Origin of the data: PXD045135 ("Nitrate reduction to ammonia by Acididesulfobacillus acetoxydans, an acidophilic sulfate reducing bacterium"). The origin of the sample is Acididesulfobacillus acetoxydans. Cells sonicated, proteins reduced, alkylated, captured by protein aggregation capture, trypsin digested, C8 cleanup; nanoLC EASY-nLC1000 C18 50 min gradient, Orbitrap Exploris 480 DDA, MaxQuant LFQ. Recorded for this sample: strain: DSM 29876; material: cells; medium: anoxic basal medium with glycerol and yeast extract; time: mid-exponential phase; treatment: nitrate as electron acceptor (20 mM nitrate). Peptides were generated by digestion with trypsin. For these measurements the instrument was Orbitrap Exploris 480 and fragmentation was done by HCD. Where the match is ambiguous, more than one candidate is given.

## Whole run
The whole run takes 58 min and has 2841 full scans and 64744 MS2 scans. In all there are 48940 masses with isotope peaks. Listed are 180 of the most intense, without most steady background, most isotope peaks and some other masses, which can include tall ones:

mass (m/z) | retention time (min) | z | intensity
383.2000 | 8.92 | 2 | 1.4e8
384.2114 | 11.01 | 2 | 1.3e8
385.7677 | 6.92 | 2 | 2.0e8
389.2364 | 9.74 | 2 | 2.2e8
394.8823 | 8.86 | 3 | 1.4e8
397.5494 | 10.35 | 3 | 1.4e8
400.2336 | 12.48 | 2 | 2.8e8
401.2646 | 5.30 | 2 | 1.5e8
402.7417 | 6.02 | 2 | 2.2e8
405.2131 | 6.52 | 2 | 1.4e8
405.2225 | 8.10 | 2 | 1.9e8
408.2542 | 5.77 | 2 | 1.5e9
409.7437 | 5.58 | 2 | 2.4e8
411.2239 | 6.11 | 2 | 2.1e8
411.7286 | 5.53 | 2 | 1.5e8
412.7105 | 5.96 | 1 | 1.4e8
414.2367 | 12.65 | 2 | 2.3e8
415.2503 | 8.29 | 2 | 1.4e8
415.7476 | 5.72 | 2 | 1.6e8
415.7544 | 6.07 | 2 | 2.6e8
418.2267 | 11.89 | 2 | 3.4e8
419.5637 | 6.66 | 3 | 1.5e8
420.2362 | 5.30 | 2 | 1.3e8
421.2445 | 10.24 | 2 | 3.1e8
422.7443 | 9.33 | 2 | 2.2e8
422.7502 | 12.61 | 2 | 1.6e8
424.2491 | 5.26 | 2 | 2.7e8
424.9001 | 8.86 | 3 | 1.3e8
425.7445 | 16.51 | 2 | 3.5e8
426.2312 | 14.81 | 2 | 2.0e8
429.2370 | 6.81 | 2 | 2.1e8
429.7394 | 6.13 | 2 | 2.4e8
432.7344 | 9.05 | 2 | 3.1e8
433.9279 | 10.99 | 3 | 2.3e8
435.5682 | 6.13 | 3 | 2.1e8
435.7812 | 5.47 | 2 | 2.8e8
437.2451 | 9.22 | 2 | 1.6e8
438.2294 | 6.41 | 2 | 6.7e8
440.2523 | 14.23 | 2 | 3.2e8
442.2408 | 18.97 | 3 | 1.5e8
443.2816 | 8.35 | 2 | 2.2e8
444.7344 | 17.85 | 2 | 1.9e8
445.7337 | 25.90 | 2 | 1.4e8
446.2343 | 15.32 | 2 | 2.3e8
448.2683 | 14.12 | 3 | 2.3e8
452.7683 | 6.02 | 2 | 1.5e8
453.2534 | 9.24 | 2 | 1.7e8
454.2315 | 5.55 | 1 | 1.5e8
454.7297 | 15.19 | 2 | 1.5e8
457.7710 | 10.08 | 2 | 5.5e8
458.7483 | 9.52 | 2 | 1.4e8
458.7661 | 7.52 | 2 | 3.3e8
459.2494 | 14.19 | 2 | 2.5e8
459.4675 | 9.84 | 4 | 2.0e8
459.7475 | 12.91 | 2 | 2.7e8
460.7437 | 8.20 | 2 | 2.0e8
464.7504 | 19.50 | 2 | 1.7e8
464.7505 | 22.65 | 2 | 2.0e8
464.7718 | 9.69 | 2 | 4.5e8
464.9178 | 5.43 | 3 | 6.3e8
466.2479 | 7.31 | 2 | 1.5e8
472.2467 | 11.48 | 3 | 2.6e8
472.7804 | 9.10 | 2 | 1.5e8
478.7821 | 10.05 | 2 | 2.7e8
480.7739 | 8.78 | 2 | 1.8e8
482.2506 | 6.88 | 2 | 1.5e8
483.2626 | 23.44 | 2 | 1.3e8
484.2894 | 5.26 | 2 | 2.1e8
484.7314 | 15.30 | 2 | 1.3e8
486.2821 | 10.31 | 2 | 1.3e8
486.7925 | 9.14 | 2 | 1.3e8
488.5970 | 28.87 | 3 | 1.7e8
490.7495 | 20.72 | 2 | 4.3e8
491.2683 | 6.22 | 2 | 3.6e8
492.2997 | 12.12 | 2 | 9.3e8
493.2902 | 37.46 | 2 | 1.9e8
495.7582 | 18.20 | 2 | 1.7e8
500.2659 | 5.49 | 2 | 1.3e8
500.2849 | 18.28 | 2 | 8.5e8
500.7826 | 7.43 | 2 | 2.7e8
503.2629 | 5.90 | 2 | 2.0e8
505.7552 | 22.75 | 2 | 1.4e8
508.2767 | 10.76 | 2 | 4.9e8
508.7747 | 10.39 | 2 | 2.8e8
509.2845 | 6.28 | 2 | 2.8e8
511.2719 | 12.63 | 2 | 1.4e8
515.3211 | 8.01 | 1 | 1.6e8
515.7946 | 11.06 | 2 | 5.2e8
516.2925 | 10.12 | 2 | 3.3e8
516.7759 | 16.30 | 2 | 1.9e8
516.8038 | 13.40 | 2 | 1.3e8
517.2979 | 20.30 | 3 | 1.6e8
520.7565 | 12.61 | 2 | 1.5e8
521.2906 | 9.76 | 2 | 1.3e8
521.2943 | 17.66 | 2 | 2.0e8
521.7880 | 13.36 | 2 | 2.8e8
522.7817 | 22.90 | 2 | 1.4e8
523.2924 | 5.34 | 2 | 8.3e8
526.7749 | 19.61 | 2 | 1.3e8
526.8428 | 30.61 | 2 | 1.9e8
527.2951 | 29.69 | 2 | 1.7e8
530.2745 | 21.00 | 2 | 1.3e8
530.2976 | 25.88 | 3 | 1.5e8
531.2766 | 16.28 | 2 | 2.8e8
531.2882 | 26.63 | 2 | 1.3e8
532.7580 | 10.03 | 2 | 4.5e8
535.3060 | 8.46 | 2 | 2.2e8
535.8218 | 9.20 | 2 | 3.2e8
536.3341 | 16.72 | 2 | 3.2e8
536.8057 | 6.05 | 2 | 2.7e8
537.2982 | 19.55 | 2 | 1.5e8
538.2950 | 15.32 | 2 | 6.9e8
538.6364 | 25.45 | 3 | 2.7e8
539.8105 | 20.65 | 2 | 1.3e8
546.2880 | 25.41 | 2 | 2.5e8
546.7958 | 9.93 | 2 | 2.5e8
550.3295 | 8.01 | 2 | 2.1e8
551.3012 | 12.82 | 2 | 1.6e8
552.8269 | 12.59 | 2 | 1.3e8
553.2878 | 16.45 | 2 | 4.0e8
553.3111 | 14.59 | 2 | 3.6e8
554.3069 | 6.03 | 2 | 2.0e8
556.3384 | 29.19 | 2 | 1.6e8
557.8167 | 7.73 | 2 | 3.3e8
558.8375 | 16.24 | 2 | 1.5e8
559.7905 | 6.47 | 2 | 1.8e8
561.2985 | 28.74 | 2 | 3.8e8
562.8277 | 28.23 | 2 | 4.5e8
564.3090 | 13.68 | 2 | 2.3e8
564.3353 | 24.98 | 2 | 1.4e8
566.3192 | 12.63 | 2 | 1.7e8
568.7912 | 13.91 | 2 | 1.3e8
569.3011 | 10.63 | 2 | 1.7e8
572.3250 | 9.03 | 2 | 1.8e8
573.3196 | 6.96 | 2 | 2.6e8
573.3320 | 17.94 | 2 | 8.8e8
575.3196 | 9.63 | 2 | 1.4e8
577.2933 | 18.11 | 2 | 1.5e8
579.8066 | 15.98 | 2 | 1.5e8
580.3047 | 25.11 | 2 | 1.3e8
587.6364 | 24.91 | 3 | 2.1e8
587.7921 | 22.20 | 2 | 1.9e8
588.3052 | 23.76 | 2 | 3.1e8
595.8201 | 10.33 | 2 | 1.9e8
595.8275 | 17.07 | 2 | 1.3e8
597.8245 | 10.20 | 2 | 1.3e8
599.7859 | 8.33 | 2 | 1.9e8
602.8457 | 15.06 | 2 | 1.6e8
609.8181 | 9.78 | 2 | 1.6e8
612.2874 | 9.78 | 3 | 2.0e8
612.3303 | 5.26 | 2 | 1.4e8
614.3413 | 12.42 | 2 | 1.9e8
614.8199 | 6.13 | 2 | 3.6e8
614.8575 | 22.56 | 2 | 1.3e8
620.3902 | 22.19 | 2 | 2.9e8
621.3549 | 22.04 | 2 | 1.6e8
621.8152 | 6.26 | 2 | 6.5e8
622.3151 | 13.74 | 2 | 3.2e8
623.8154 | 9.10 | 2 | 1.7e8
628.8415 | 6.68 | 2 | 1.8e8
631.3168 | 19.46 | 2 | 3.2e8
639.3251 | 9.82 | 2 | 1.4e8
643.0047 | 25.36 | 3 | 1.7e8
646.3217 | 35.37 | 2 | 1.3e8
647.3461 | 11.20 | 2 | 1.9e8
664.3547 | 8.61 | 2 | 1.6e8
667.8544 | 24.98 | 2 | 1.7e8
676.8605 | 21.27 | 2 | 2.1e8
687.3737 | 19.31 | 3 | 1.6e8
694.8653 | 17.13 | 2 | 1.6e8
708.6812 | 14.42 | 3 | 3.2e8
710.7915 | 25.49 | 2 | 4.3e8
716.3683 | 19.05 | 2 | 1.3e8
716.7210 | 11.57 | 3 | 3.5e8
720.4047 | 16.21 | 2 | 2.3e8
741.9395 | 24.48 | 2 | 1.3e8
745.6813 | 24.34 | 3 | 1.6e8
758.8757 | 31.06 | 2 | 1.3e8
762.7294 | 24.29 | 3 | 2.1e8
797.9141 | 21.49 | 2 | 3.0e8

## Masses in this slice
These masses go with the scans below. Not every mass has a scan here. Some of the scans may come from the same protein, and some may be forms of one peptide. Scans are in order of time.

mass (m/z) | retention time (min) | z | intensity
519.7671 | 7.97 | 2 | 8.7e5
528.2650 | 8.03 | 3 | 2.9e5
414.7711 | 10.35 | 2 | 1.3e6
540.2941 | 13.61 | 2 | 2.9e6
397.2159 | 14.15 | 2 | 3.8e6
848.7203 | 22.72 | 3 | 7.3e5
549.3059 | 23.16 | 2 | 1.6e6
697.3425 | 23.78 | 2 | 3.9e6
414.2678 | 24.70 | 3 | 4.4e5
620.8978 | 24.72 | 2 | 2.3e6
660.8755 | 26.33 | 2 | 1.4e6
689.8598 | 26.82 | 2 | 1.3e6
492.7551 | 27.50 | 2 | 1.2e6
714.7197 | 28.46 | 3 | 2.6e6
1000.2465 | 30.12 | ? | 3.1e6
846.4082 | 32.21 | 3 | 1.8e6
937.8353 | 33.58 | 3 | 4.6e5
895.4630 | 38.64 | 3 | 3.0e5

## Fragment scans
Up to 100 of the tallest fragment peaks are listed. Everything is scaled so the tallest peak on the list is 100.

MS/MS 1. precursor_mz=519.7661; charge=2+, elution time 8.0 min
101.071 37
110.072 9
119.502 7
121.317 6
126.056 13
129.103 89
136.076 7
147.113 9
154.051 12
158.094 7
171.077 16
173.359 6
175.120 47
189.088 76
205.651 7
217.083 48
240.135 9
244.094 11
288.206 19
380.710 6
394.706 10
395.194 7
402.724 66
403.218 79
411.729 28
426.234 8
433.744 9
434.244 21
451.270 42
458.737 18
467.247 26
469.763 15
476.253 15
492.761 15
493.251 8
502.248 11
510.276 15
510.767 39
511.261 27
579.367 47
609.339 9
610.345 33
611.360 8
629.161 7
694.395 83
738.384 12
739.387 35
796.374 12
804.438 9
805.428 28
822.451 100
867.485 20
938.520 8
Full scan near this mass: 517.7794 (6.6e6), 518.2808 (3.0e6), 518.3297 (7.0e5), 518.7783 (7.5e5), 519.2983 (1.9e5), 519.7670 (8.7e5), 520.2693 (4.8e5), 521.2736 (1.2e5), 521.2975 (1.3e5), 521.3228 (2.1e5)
Annotated peaks: 101.071: immonium Q | 136.076: immonium Y | 158.094: y1-NH3 | 175.120: y1 | 189.088: a2 | 217.083: b2 | 244.094: int QD | 288.206: y2 | 402.724: y6-H2O(2+) | 403.218: y6-NH3(2+) | 411.729: y6(2+) | 434.244: y3-NH3 | 451.270: y3 | 467.247: y7-H2O(2+) | 476.253: y7(2+) | 510.767: parent-H2O(2+) | 511.261: parent-NH3(2+) | 579.367: y4 | 694.395: y5 | 804.438: y6-H2O | 805.428: y6-NH3 | 822.451: y6
Peptide call: SEQDKYLR, probability 0.99
From: Heat shock hsp20 proteins family profile (DEACI_2834, A0A8S0WZT9)

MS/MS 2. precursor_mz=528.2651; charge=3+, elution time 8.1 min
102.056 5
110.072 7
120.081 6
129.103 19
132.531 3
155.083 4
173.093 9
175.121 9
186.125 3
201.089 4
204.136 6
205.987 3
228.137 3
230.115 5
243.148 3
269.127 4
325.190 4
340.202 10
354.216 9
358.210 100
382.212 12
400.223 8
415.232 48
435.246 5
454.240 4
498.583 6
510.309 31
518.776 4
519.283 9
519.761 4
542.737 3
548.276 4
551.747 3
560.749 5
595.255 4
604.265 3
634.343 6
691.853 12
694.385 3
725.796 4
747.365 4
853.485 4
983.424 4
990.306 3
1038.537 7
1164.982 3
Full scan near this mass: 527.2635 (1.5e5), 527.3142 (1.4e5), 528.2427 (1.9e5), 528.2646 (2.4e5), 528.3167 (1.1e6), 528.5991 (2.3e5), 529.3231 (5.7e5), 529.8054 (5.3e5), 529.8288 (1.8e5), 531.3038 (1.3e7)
Annotated peaks: 102.056: immonium E | 173.093: a2 | 175.121: y1 | 201.089: b2 | 519.761: y8(2+) | 634.343: y10(2+) | 691.853: y11(2+) | 694.385: y5 | 747.365: y12-H2O(2+) | 1038.537: y8
Peptide call: AEDTKSEQDKYLR, probability 0.90
From: Heat shock hsp20 proteins family profile (DEACI_2834, A0A8S0WZT9)

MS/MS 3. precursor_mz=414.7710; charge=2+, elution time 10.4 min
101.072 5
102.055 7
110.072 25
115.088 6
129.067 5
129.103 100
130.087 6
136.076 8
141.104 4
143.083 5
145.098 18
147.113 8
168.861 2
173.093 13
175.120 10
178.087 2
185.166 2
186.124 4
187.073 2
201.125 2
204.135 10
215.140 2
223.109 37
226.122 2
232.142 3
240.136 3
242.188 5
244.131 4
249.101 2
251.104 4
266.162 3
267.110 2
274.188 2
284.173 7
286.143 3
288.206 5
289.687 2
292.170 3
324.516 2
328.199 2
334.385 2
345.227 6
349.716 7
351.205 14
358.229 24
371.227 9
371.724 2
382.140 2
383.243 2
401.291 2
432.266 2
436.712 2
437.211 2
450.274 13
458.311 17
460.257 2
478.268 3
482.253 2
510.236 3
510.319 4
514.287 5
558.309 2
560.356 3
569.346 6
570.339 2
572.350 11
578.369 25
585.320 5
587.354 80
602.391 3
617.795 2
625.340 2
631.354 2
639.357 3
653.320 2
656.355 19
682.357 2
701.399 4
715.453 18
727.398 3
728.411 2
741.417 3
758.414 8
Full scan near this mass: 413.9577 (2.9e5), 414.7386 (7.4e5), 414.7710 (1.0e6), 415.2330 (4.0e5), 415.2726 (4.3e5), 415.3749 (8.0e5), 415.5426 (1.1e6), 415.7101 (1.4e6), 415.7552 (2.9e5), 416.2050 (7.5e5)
Annotated peaks: 102.055: immonium E | 175.120: y1 | 232.142: y2 | 242.188: b2 | 328.199: y3-NH3 | 345.227: y3 | 349.716: y6-NH3(2+) | 358.229: y6(2+) | 371.227: b3 | 458.311: y4 | 569.346: y5-H2O | 587.354: y5 | 715.453: y6
Peptide call: IKELLGR, probability 0.95
From: Recombination protein RecR (recR, A0A8S0W1T3)
Likely interfering peptide: SYKVFGK, charge 2, m/z 414.74; its peaks: 147.113: y1 | 204.135: y2 | 251.104: b2 | 351.205: y3 | 450.274: y4 | 478.268: b4 | 578.369: y5 | 625.340: b5 | 682.357: b6

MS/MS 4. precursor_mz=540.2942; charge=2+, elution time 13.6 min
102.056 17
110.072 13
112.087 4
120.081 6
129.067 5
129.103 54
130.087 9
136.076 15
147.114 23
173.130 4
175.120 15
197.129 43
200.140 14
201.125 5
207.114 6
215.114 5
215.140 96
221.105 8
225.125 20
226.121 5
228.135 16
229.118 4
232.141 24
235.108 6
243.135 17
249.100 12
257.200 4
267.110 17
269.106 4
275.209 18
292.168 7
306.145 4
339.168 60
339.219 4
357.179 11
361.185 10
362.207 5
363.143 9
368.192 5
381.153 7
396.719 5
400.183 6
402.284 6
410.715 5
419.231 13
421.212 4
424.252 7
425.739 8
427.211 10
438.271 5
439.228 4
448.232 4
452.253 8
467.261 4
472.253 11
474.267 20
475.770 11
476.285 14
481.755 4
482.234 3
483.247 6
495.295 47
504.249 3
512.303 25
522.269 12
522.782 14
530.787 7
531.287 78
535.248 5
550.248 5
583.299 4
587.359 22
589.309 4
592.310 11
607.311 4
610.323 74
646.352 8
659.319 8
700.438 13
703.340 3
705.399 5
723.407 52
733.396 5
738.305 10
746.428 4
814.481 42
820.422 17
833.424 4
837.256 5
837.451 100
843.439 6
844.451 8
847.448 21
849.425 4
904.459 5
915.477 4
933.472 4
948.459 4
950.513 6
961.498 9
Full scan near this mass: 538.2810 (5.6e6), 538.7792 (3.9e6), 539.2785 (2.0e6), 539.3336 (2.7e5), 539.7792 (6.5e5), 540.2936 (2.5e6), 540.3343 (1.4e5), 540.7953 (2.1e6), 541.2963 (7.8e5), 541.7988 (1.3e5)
Annotated peaks: 102.056: a1 | 129.103: y1-H2O | 130.087: y1-NH3 | 136.076: immonium Y | 147.114: y1 | 200.140: int LN-CO | 201.125: int LD-CO | 215.140: a2 | 225.125: b2-H2O | 228.135: int LN | 229.118: int LD | 243.135: b2 | 257.200: y2-H2O | 275.209: y2 | 292.168: int YK | 339.168: b3-H2O | 357.179: b3 | 362.207: y6(2+) | 400.183: int NLDG | 410.715: y7-NH3(2+) | 419.231: y7(2+) | 438.271: y3 | 452.253: b4-H2O | 467.261: y8-NH3(2+) | 475.770: y8(2+) | 495.295: y4 | 531.287: parent-H2O(2+) | 592.310: y5-H2O | 610.323: y5 | 705.399: y6-H2O | 723.407: y6 | 820.422: y7-NH3 | 837.451: y7 | 933.472: b8
Peptide call: ELNLDGYKK, probability 0.99
From: Carbohydrate kinase PfkB (DEACI_0492, A0A8S0WA87)

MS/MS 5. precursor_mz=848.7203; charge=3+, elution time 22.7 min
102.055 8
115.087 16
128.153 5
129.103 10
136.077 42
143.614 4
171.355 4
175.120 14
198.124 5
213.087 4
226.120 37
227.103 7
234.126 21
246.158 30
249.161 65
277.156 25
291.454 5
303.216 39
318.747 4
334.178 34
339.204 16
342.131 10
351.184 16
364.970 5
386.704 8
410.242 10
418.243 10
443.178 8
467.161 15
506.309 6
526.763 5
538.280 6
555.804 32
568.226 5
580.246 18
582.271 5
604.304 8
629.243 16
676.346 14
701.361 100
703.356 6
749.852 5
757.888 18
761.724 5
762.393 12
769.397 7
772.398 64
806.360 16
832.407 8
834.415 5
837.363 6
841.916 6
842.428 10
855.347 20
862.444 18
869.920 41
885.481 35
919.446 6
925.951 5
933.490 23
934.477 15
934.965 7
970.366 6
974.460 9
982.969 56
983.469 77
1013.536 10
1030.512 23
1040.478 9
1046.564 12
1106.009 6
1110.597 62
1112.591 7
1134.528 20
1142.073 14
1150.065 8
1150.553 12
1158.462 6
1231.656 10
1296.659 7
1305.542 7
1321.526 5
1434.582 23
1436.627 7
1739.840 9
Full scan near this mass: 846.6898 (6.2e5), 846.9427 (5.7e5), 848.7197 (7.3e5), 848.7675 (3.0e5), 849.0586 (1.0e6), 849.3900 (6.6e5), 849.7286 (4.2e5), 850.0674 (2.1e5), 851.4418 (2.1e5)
Annotated peaks: 102.055: immonium E | 136.077: immonium Y | 175.120: y1 | 198.124: int PQ-CO | 213.087: int DP | 226.120: int PQ | 227.103: int PE | 249.161: a2 | 277.156: b2 | 303.216: y2 | 334.178: b3 | 339.204: int PQI | 342.131: int DPE | 351.184: y6(2+) | 386.704: y7(2+) | 410.242: int PQIA | 418.243: y3 | 443.178: int PDET | 467.161: int YGMD | 555.804: y10(2+) | 568.226: int PEPDE | 580.246: b5 | 604.304: y5 | 629.243: int PDETGE | 701.361: y6 | 772.398: y7 | 869.920: y16(2+) | 885.481: y8 | 974.460: y18-NH3(2+) | 982.969: y18(2+) | 983.469: y18(2+) M+1 | 1013.536: y9 | 1040.478: y19(2+) | 1106.009: y20(2+) | 1110.597: y10 | 1296.659: y12 | 1305.542: b12 | 1434.582: b13
Peptide call: LYGMDPEPDETGEPQIAPADDKR, probability 0.90
From: Zinc metalloprotease (DEACI_1769, A0A8S0XCK0)
Likely interfering peptide: NFPNREGSKPGEGQIASVALMDAR, charge 3, m/z 848.76; its peaks: 246.158: y2 | 676.346: y6 | 862.444: y8 | 933.490: y9 | 1030.512: b9 | 1046.564: y10 | 1231.656: y12

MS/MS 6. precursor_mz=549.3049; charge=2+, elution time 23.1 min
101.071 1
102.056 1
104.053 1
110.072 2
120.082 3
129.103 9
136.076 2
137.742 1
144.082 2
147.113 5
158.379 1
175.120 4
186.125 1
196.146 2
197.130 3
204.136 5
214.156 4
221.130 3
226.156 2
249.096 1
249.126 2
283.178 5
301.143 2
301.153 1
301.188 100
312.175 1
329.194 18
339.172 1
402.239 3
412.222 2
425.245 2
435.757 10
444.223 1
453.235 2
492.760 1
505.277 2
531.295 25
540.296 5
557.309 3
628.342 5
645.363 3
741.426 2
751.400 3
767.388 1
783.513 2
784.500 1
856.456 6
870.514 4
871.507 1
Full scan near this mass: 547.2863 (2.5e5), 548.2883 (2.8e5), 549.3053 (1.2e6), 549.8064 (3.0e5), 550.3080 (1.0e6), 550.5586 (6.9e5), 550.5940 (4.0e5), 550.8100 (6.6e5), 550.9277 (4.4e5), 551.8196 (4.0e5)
Annotated peaks: 101.071: a1 | 175.120: y1 | 214.156: a2 | 329.194: y3 | 339.172: b3-H2O | 444.223: y4 | 453.235: b4-NH3 | 540.296: parent-H2O(2+) | 557.309: y5 | 628.342: y6 | 741.426: y7 | 751.400: b7-H2O | 856.456: y8
Peptide call: QIDLAIDPGR, probability 0.99
From: Phosphomethylpyrimidine synthase (DEACI_0774, A0A8S0WLQ3)

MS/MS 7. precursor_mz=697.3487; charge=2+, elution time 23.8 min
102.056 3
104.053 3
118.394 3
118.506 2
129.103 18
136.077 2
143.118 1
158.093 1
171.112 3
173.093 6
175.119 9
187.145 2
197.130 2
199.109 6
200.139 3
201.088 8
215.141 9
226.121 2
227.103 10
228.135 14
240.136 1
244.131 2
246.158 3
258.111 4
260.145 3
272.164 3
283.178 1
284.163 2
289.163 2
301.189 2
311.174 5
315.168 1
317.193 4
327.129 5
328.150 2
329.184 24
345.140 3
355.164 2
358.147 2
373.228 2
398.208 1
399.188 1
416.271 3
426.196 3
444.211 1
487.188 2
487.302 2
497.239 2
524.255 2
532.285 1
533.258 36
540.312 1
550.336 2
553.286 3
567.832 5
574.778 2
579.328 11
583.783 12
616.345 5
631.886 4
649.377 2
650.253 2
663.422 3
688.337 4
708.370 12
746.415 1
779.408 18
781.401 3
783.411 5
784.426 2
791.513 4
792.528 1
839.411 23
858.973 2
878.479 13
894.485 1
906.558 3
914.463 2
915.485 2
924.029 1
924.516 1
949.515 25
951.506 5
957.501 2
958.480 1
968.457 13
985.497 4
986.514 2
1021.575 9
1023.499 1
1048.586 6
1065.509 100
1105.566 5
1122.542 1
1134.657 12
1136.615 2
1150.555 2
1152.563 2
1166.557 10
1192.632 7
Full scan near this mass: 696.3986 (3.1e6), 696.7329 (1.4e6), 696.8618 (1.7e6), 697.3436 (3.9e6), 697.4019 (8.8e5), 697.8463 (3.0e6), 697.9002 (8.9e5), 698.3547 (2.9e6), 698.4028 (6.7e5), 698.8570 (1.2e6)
Annotated peaks: 102.056: immonium E | 104.053: immonium M | 136.077: immonium Y | 143.118: int GI-CO | 158.093: y1-NH3 | 171.112: int GI | 175.119: y1 | 187.145: int IT-CO | 197.130: int IT-H2O | 199.109: int TP | 200.139: a3 | 215.141: int IT | 227.103: int PE | 228.135: b3 | 246.158: y2 | 272.164: int GIT | 301.189: a4 | 311.174: b4-H2O | 317.193: y3 | 328.150: int TPE | 329.184: b4 | 358.147: int PEM | 487.188: int PEME | 524.255: y9-H2O(2+) | 533.258: y9(2+) | 574.778: y10-H2O(2+) | 579.328: y5 | 583.783: y10(2+) | 650.253: int PEMEY | 688.337: parent-H2O(2+) | 708.370: y6 | 839.411: y7 | 968.457: y8 | 1065.509: y9 | 1166.557: y10
Peptide call: GGITPEMEYVAAR, probability 0.99
From: Phosphomethylpyrimidine synthase (DEACI_0774, A0A8S0WLQ3)
Likely interfering peptide: AEGSVAVYEQALR, charge 2, m/z 696.86; its peaks: 201.088: b2 | 258.111: b3 | 345.140: b4 | 444.211: b5 | 487.302: y4 | 616.345: y5 | 779.408: y6 | 878.479: y7 | 949.515: y8 | 1048.586: y9 | 1192.632: y11

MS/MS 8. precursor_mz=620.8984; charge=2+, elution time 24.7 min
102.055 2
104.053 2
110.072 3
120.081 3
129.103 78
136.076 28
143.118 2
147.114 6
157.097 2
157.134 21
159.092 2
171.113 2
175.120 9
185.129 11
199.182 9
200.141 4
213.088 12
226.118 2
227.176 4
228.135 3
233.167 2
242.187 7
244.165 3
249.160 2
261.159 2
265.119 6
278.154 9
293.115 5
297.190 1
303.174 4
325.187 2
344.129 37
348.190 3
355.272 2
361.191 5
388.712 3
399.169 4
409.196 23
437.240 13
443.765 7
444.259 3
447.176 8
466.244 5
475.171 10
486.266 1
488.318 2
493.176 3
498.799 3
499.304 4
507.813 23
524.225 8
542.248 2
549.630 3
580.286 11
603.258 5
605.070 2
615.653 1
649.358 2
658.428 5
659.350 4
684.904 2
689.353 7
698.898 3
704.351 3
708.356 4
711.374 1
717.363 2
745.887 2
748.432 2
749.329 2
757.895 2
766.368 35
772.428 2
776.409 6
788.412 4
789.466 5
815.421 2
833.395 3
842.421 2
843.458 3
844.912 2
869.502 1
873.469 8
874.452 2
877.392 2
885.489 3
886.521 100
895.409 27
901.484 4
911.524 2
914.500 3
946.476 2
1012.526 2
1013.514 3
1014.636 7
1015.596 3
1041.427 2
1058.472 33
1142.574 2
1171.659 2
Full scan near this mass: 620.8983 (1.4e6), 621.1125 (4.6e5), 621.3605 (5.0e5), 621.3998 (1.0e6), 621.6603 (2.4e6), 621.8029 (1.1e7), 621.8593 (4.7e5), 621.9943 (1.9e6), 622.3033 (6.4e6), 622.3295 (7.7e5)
Annotated peaks: 104.053: immonium M | 175.120: y1 | 199.182: a2 | 227.176: b2 | 355.272: b3 | 443.765: y8(2+) | 488.318: y4 | 499.304: y9-NH3(2+) | 507.813: y9(2+) | 658.428: y6 | 789.466: y7 | 869.502: y8-NH3 | 886.521: y8
Peptide call: LLKPMGILVTR, probability 0.99
From: Recombination protein RecR (recR, A0A8S0W1T3)
Likely interfering peptide: ALYEWNYQR, charge 2, m/z 621.80; its peaks: 185.129: b2 | 466.244: y3 | 580.286: y4 | 766.368: y5 | 895.409: y6 | 1058.472: y7

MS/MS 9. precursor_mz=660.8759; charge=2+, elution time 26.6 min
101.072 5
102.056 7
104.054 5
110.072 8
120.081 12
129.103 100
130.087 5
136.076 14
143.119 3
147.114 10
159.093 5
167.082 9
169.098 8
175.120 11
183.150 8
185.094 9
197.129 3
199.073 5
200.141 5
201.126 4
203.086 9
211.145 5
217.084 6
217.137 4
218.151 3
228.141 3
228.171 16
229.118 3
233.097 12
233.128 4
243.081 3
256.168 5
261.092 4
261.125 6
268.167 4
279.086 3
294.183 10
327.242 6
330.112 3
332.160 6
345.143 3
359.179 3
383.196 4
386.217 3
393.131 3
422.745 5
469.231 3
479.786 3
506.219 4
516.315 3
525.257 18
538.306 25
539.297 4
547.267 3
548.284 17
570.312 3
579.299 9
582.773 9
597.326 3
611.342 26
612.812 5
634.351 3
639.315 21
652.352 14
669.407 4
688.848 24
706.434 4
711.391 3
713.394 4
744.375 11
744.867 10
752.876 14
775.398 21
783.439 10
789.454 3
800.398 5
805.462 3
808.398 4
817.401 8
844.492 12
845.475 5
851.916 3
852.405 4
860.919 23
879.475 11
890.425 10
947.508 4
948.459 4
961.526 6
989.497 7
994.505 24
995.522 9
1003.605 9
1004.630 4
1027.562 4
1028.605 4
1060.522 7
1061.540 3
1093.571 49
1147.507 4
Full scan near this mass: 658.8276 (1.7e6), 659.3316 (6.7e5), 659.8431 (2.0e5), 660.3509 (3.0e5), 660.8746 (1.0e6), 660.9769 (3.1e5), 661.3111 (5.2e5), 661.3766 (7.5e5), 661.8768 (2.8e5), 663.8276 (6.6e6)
Annotated peaks: 120.081: immonium F | 129.103: y1-H2O | 130.087: y1-NH3 | 147.114: y1 | 211.145: b2-NH3 | 228.171: b2 | 294.183: y2 | 327.242: b3 | 538.306: y4 | 579.299: b10-NH3(2+) | 611.342: y10(2+) | 652.352: y5 | 669.407: b6 | 783.439: b7 | 879.475: y7 | 994.505: y8 | 1027.562: b9 | 1093.571: y9
Peptide call: VKVDNLNPFFK, probability 0.99
From: O-antigen ligase-related protein (DEACI_0241, A0A8S0Y1L6)

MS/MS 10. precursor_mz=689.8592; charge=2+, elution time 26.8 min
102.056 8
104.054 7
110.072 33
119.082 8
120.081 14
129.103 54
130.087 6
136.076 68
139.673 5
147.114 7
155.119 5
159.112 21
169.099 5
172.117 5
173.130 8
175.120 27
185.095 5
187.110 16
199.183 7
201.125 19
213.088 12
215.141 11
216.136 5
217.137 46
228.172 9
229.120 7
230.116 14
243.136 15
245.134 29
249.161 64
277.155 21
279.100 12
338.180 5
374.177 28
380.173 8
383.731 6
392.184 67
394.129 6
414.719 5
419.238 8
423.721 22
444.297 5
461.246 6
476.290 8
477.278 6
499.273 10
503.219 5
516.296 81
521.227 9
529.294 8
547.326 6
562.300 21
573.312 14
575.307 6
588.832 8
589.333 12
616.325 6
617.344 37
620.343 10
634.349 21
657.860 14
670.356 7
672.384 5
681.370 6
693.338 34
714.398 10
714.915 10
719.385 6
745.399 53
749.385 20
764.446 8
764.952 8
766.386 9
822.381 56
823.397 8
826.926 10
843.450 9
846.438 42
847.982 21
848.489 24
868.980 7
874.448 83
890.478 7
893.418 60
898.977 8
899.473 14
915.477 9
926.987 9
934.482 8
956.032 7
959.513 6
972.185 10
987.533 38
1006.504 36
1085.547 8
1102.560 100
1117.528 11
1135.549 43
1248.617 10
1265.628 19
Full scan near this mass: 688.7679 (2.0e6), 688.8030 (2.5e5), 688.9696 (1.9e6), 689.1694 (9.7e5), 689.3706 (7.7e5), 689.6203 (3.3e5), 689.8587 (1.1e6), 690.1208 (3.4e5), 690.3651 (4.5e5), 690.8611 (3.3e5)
Annotated peaks: 102.056: immonium E | 120.081: immonium F | 136.076: immonium Y | 175.120: y1 | 249.161: a2 | 277.155: b2 | 374.177: b3-H2O | 392.184: b3 | 419.238: y3 | 499.273: y4-NH3 | 516.296: y4 | 521.227: int YDIE | 617.344: y5 | 745.399: y6 | 874.448: y7 | 987.533: y8 | 1102.560: y9 | 1265.628: y10
Peptide call: IYDIEQTPPFR, probability 0.99
From: Permease family (DEACI_1362, A0A8S0W7F7)
Likely interfering peptide: TQSKQLGFETIALHGGQIPDSATLSR, charge 4, m/z 689.62; its peaks: 230.116: b2 | 547.326: y5 | 749.385: y7 | 846.438: y8 | 890.478: b8

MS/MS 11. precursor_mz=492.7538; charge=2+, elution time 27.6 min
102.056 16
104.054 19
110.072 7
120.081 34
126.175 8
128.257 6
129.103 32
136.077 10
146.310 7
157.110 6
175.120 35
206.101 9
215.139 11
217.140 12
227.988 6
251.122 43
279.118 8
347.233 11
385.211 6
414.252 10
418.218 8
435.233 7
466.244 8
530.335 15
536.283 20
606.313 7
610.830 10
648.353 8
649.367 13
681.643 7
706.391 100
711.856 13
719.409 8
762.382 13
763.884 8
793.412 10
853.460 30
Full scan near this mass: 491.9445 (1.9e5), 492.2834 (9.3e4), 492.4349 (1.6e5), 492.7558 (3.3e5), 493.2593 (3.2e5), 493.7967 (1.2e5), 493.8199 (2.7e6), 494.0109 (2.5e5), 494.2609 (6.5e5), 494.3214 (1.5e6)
Annotated peaks: 104.054: immonium M | 120.081: immonium F | 136.077: immonium Y | 157.110: y1-H2O | 175.120: y1 | 215.139: int LT | 251.122: a2 | 279.118: b2 | 435.233: y3 | 536.283: y4 | 649.367: y5 | 706.391: y6 | 853.460: y7
Peptide call: MFGLTPYR, probability 0.99
From: Heat shock hsp20 proteins family profile (DEACI_2834, A0A8S0WZT9)

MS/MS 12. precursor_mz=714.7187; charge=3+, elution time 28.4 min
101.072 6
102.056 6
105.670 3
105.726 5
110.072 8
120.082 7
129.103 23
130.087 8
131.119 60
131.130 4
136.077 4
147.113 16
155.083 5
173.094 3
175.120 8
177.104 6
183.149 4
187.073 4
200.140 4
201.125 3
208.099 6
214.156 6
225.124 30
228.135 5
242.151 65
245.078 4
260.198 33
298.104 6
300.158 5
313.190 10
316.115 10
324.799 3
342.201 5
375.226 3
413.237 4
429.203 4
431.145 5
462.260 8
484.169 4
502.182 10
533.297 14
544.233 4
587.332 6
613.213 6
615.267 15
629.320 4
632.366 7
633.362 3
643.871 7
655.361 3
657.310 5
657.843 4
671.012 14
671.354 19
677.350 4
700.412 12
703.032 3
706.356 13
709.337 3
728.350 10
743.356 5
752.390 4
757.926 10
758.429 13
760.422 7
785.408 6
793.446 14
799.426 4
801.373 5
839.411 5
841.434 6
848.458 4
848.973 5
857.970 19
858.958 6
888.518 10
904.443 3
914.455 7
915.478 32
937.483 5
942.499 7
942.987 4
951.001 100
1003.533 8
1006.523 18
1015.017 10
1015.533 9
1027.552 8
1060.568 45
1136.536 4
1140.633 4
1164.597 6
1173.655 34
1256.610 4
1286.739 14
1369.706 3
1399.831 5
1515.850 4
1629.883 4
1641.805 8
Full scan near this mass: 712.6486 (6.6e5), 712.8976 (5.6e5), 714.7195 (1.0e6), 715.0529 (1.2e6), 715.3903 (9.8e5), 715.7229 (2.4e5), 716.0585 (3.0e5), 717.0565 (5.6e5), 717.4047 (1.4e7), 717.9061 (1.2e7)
Annotated peaks: 101.072: immonium Q | 102.056: immonium E | 129.103: y1-H2O | 130.087: y1-NH3 | 147.113: y1 | 187.073: int AD | 200.140: int QV-CO | 214.156: a2 | 225.124: b2-NH3 | 228.135: int QV | 242.151: b2 | 245.078: int DE | 260.198: y2 | 298.104: int ADE-H2O | 300.158: int ADL | 313.190: b3 | 316.115: int ADE | 342.201: int DLL | 375.226: y3 | 429.203: int EADL | 431.145: int DEAD | 462.260: y4 | 533.297: y5 | 587.332: y11(2+) | 632.366: y6 | 643.871: y12(2+) | 700.412: y13(2+) | 757.926: y14(2+) | 758.429: y14(2+) M+1 | 760.422: y7 | 793.446: y15(2+) | 848.973: y16-H2O(2+) | 857.970: y16(2+) | 888.518: y8 | 915.478: y17(2+) | 942.499: y18-NH3(2+) | 951.001: y18(2+) | 1003.533: y9 | 1006.523: y19-NH3(2+) | 1015.017: y19(2+) | 1060.568: y10 | 1173.655: y11 | 1286.739: y12 | 1399.831: y13
Peptide call: LQADEADLLLGDKQVASDLK, probability 0.99
From: O-antigen ligase-related protein (DEACI_0241, A0A8S0Y1L6)

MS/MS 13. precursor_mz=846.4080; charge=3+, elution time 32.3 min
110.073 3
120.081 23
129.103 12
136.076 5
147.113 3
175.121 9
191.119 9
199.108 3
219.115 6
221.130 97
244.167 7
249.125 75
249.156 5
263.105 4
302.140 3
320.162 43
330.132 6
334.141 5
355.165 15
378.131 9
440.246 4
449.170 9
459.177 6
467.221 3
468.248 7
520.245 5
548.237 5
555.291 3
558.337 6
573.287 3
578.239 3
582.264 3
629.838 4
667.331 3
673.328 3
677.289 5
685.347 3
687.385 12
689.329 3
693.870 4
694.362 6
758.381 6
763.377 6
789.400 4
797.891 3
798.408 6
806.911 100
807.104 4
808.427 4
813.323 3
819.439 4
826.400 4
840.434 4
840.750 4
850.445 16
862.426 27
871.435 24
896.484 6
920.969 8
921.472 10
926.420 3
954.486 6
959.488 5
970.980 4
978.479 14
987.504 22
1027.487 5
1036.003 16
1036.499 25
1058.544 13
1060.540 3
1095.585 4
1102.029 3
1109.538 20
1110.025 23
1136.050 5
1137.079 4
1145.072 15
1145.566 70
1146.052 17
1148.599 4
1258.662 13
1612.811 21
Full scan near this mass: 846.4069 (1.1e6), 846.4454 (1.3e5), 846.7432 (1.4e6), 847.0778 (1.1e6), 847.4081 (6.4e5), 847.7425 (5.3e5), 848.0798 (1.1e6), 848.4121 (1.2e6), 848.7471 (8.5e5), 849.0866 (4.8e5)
Annotated peaks: 110.073: immonium H | 120.081: immonium F | 136.076: immonium Y | 175.121: y1 | 191.119: int FA-CO | 219.115: int FA | 221.130: a2 | 249.125: b2 | 263.105: int FD | 320.162: b3 | 330.132: int DDV | 334.141: int AFD | 355.165: int PEQ | 378.131: int FDD | 449.170: int AFDD | 459.177: int DDVE | 467.221: b4 | 468.248: int PEQI | 558.337: y5 | 573.287: y10(2+) | 582.264: b5 | 629.838: y11(2+) | 685.347: y12-NH3(2+) | 687.385: y6 | 693.870: y12(2+) | 758.381: y13(2+) | 797.891: y14-H2O(2+) | 798.408: y14-NH3(2+) | 806.911: y14(2+) | 850.445: y7 | 862.426: y15-H2O(2+) | 871.435: y15(2+) | 920.969: y16(2+) | 921.472: y16(2+) M+1 | 978.479: y17(2+) | 987.504: y8 | 1027.487: y18-NH3(2+) | 1036.003: y18(2+) | 1036.499: y18(2+) M+1 | 1058.544: y9 | 1109.538: y19(2+) | 1136.050: y20-H2O(2+) | 1145.566: y10 | 1258.662: y11 | 1612.811: y14
Peptide call: TFAFDDVEPEQISAHYENGVLR, probability 0.99
From: Heat shock hsp20 proteins family profile (DEACI_2834, A0A8S0WZT9)

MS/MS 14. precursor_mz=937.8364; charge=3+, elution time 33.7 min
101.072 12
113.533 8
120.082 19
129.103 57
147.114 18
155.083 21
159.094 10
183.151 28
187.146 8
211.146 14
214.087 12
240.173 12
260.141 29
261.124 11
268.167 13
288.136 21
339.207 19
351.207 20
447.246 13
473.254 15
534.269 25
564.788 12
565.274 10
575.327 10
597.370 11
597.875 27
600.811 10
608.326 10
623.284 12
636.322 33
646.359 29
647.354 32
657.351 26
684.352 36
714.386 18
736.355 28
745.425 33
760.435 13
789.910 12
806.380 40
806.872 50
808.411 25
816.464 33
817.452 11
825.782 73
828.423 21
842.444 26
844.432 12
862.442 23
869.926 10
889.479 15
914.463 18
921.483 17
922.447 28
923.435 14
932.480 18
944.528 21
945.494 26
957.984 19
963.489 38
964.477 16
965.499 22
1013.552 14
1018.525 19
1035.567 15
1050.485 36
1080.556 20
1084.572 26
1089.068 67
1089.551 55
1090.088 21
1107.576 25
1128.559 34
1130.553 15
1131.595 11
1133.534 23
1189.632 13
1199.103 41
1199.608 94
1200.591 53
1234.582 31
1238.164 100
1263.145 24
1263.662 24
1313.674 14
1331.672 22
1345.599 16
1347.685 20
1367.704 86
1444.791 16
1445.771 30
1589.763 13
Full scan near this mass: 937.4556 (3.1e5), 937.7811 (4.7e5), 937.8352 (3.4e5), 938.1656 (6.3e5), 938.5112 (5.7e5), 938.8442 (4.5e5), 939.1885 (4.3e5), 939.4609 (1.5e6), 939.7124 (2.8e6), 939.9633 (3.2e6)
Annotated peaks: 101.072: immonium Q | 129.103: y1-H2O | 147.114: y1 | 268.167: int PLG | 575.327: y5 | 623.284: int PYYQA | 646.359: y6 | 657.351: b13-H2O(2+) | 684.352: y12(2+) | 714.386: b14-NH3(2+) | 745.425: y7 | 816.464: y8 | 844.432: b8-H2O | 862.442: b8 | 944.528: y9 | 945.494: b9-H2O | 963.489: b9 | 1107.576: y10 | 1313.674: b13-H2O | 1367.704: y12 | 1444.791: b14
Peptide call: KESLTATMTPLGTLPYYQAVAQTAQK, probability 0.90
From: Phosphomethylpyrimidine synthase (DEACI_0774, A0A8S0WLQ3)
Likely interfering peptide: TWKGYPFETINKLTDEELISGSQR, charge 3, m/z 938.16; its peaks: 288.136: b2 | 473.254: b4 | 534.269: y5 | 636.322: b5 | 647.354: y6 | 760.435: y7 | 889.479: y8 | 1018.525: y9 | 1347.685: y12

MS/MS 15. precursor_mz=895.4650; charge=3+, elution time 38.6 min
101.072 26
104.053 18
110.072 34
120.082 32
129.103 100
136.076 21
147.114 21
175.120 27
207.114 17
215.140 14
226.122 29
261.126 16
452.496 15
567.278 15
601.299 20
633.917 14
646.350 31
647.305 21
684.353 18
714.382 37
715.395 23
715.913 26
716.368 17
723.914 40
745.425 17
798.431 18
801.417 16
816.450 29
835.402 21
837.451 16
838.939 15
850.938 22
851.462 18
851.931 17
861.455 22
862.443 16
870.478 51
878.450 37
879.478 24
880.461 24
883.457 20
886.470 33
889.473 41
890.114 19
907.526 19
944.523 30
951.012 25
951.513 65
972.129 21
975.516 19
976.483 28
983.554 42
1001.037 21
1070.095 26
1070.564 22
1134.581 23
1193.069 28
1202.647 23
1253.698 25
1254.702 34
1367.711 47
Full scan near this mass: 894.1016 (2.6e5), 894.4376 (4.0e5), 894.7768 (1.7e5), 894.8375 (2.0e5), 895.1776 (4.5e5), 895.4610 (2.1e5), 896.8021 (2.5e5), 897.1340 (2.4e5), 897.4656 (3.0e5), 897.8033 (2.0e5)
Annotated peaks: 101.072: immonium Q | 104.053: immonium M | 129.103: y1-H2O | 136.076: immonium Y | 147.114: y1 | 646.350: y6 | 684.353: y12(2+) | 745.425: y7 | 798.431: y8-H2O | 816.450: y8 | 835.402: b8 | 889.473: parent-NH3(3+) | 944.523: y9 | 975.516: y18(2+) | 1367.711: y12
Peptide call: ESLTATMTPLGTLPYYQAVAQTAQK picked at isotope +1, probability 0.90
From: Phosphomethylpyrimidine synthase (DEACI_0774, A0A8S0WLQ3)

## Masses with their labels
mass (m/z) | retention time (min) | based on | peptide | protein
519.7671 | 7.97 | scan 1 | SEQDKYLR | Heat shock hsp20 proteins family profile (A0A8S0WZT9)
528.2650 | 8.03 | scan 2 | AEDTKSEQDKYLR | Heat shock hsp20 proteins family profile (A0A8S0WZT9)
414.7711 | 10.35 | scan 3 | IKELLGR | recR
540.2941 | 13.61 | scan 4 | ELNLDGYKK | Carbohydrate kinase PfkB (A0A8S0WA87)
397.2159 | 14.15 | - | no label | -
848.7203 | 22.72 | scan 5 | LYGMDPEPDETGEPQIAPADDKR | Zinc metalloprotease (A0A8S0XCK0)
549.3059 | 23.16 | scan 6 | QIDLAIDPGR | Phosphomethylpyrimidine synthase (A0A8S0WLQ3)
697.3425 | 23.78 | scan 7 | GGITPEMEYVAAR | Phosphomethylpyrimidine synthase (A0A8S0WLQ3)
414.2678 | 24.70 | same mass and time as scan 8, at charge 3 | LLKPMGILVTR | recR
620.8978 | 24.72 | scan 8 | LLKPMGILVTR | recR
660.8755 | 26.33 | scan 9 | VKVDNLNPFFK | O-antigen ligase-related protein (A0A8S0Y1L6)
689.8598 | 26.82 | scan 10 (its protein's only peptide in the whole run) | IYDIEQTPPFR | Permease family (A0A8S0W7F7) (rests on one peptide)
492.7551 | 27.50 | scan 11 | MFGLTPYR | Heat shock hsp20 proteins family profile (A0A8S0WZT9)
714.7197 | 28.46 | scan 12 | LQADEADLLLGDKQVASDLK | O-antigen ligase-related protein (A0A8S0Y1L6)
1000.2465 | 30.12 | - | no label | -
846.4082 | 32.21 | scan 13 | TFAFDDVEPEQISAHYENGVLR | Heat shock hsp20 proteins family profile (A0A8S0WZT9)
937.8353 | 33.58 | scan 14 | KESLTATMTPLGTLPYYQAVAQTAQK | Phosphomethylpyrimidine synthase (A0A8S0WLQ3)
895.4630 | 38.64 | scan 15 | ESLTATMTPLGTLPYYQAVAQTAQK picked at isotope +1 | Phosphomethylpyrimidine synthase (A0A8S0WLQ3)

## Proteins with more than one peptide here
- Scans 1, 2, 11 and 13: 4 peptides of Heat shock hsp20 proteins family profile (DEACI_2834, A0A8S0WZT9). These scans cover residues 1-8, 85-97 and 108-129 of its 147 residues.
- Scans 3 and 8: 2 peptides of Recombination protein RecR (recR, A0A8S0W1T3). These scans cover residues 126-132 and 159-169 of its 198 residues.
- Scans 6, 7, 14 and 15: 4 peptides of Phosphomethylpyrimidine synthase (DEACI_0774, A0A8S0WLQ3). These scans cover residues 10-22, 108-133 and 384-393 of its 432 residues.
- Scans 9 and 12: 2 peptides of O-antigen ligase-related protein (DEACI_0241, A0A8S0Y1L6). These scans cover residues 717-727 and 744-763 of its 820 residues.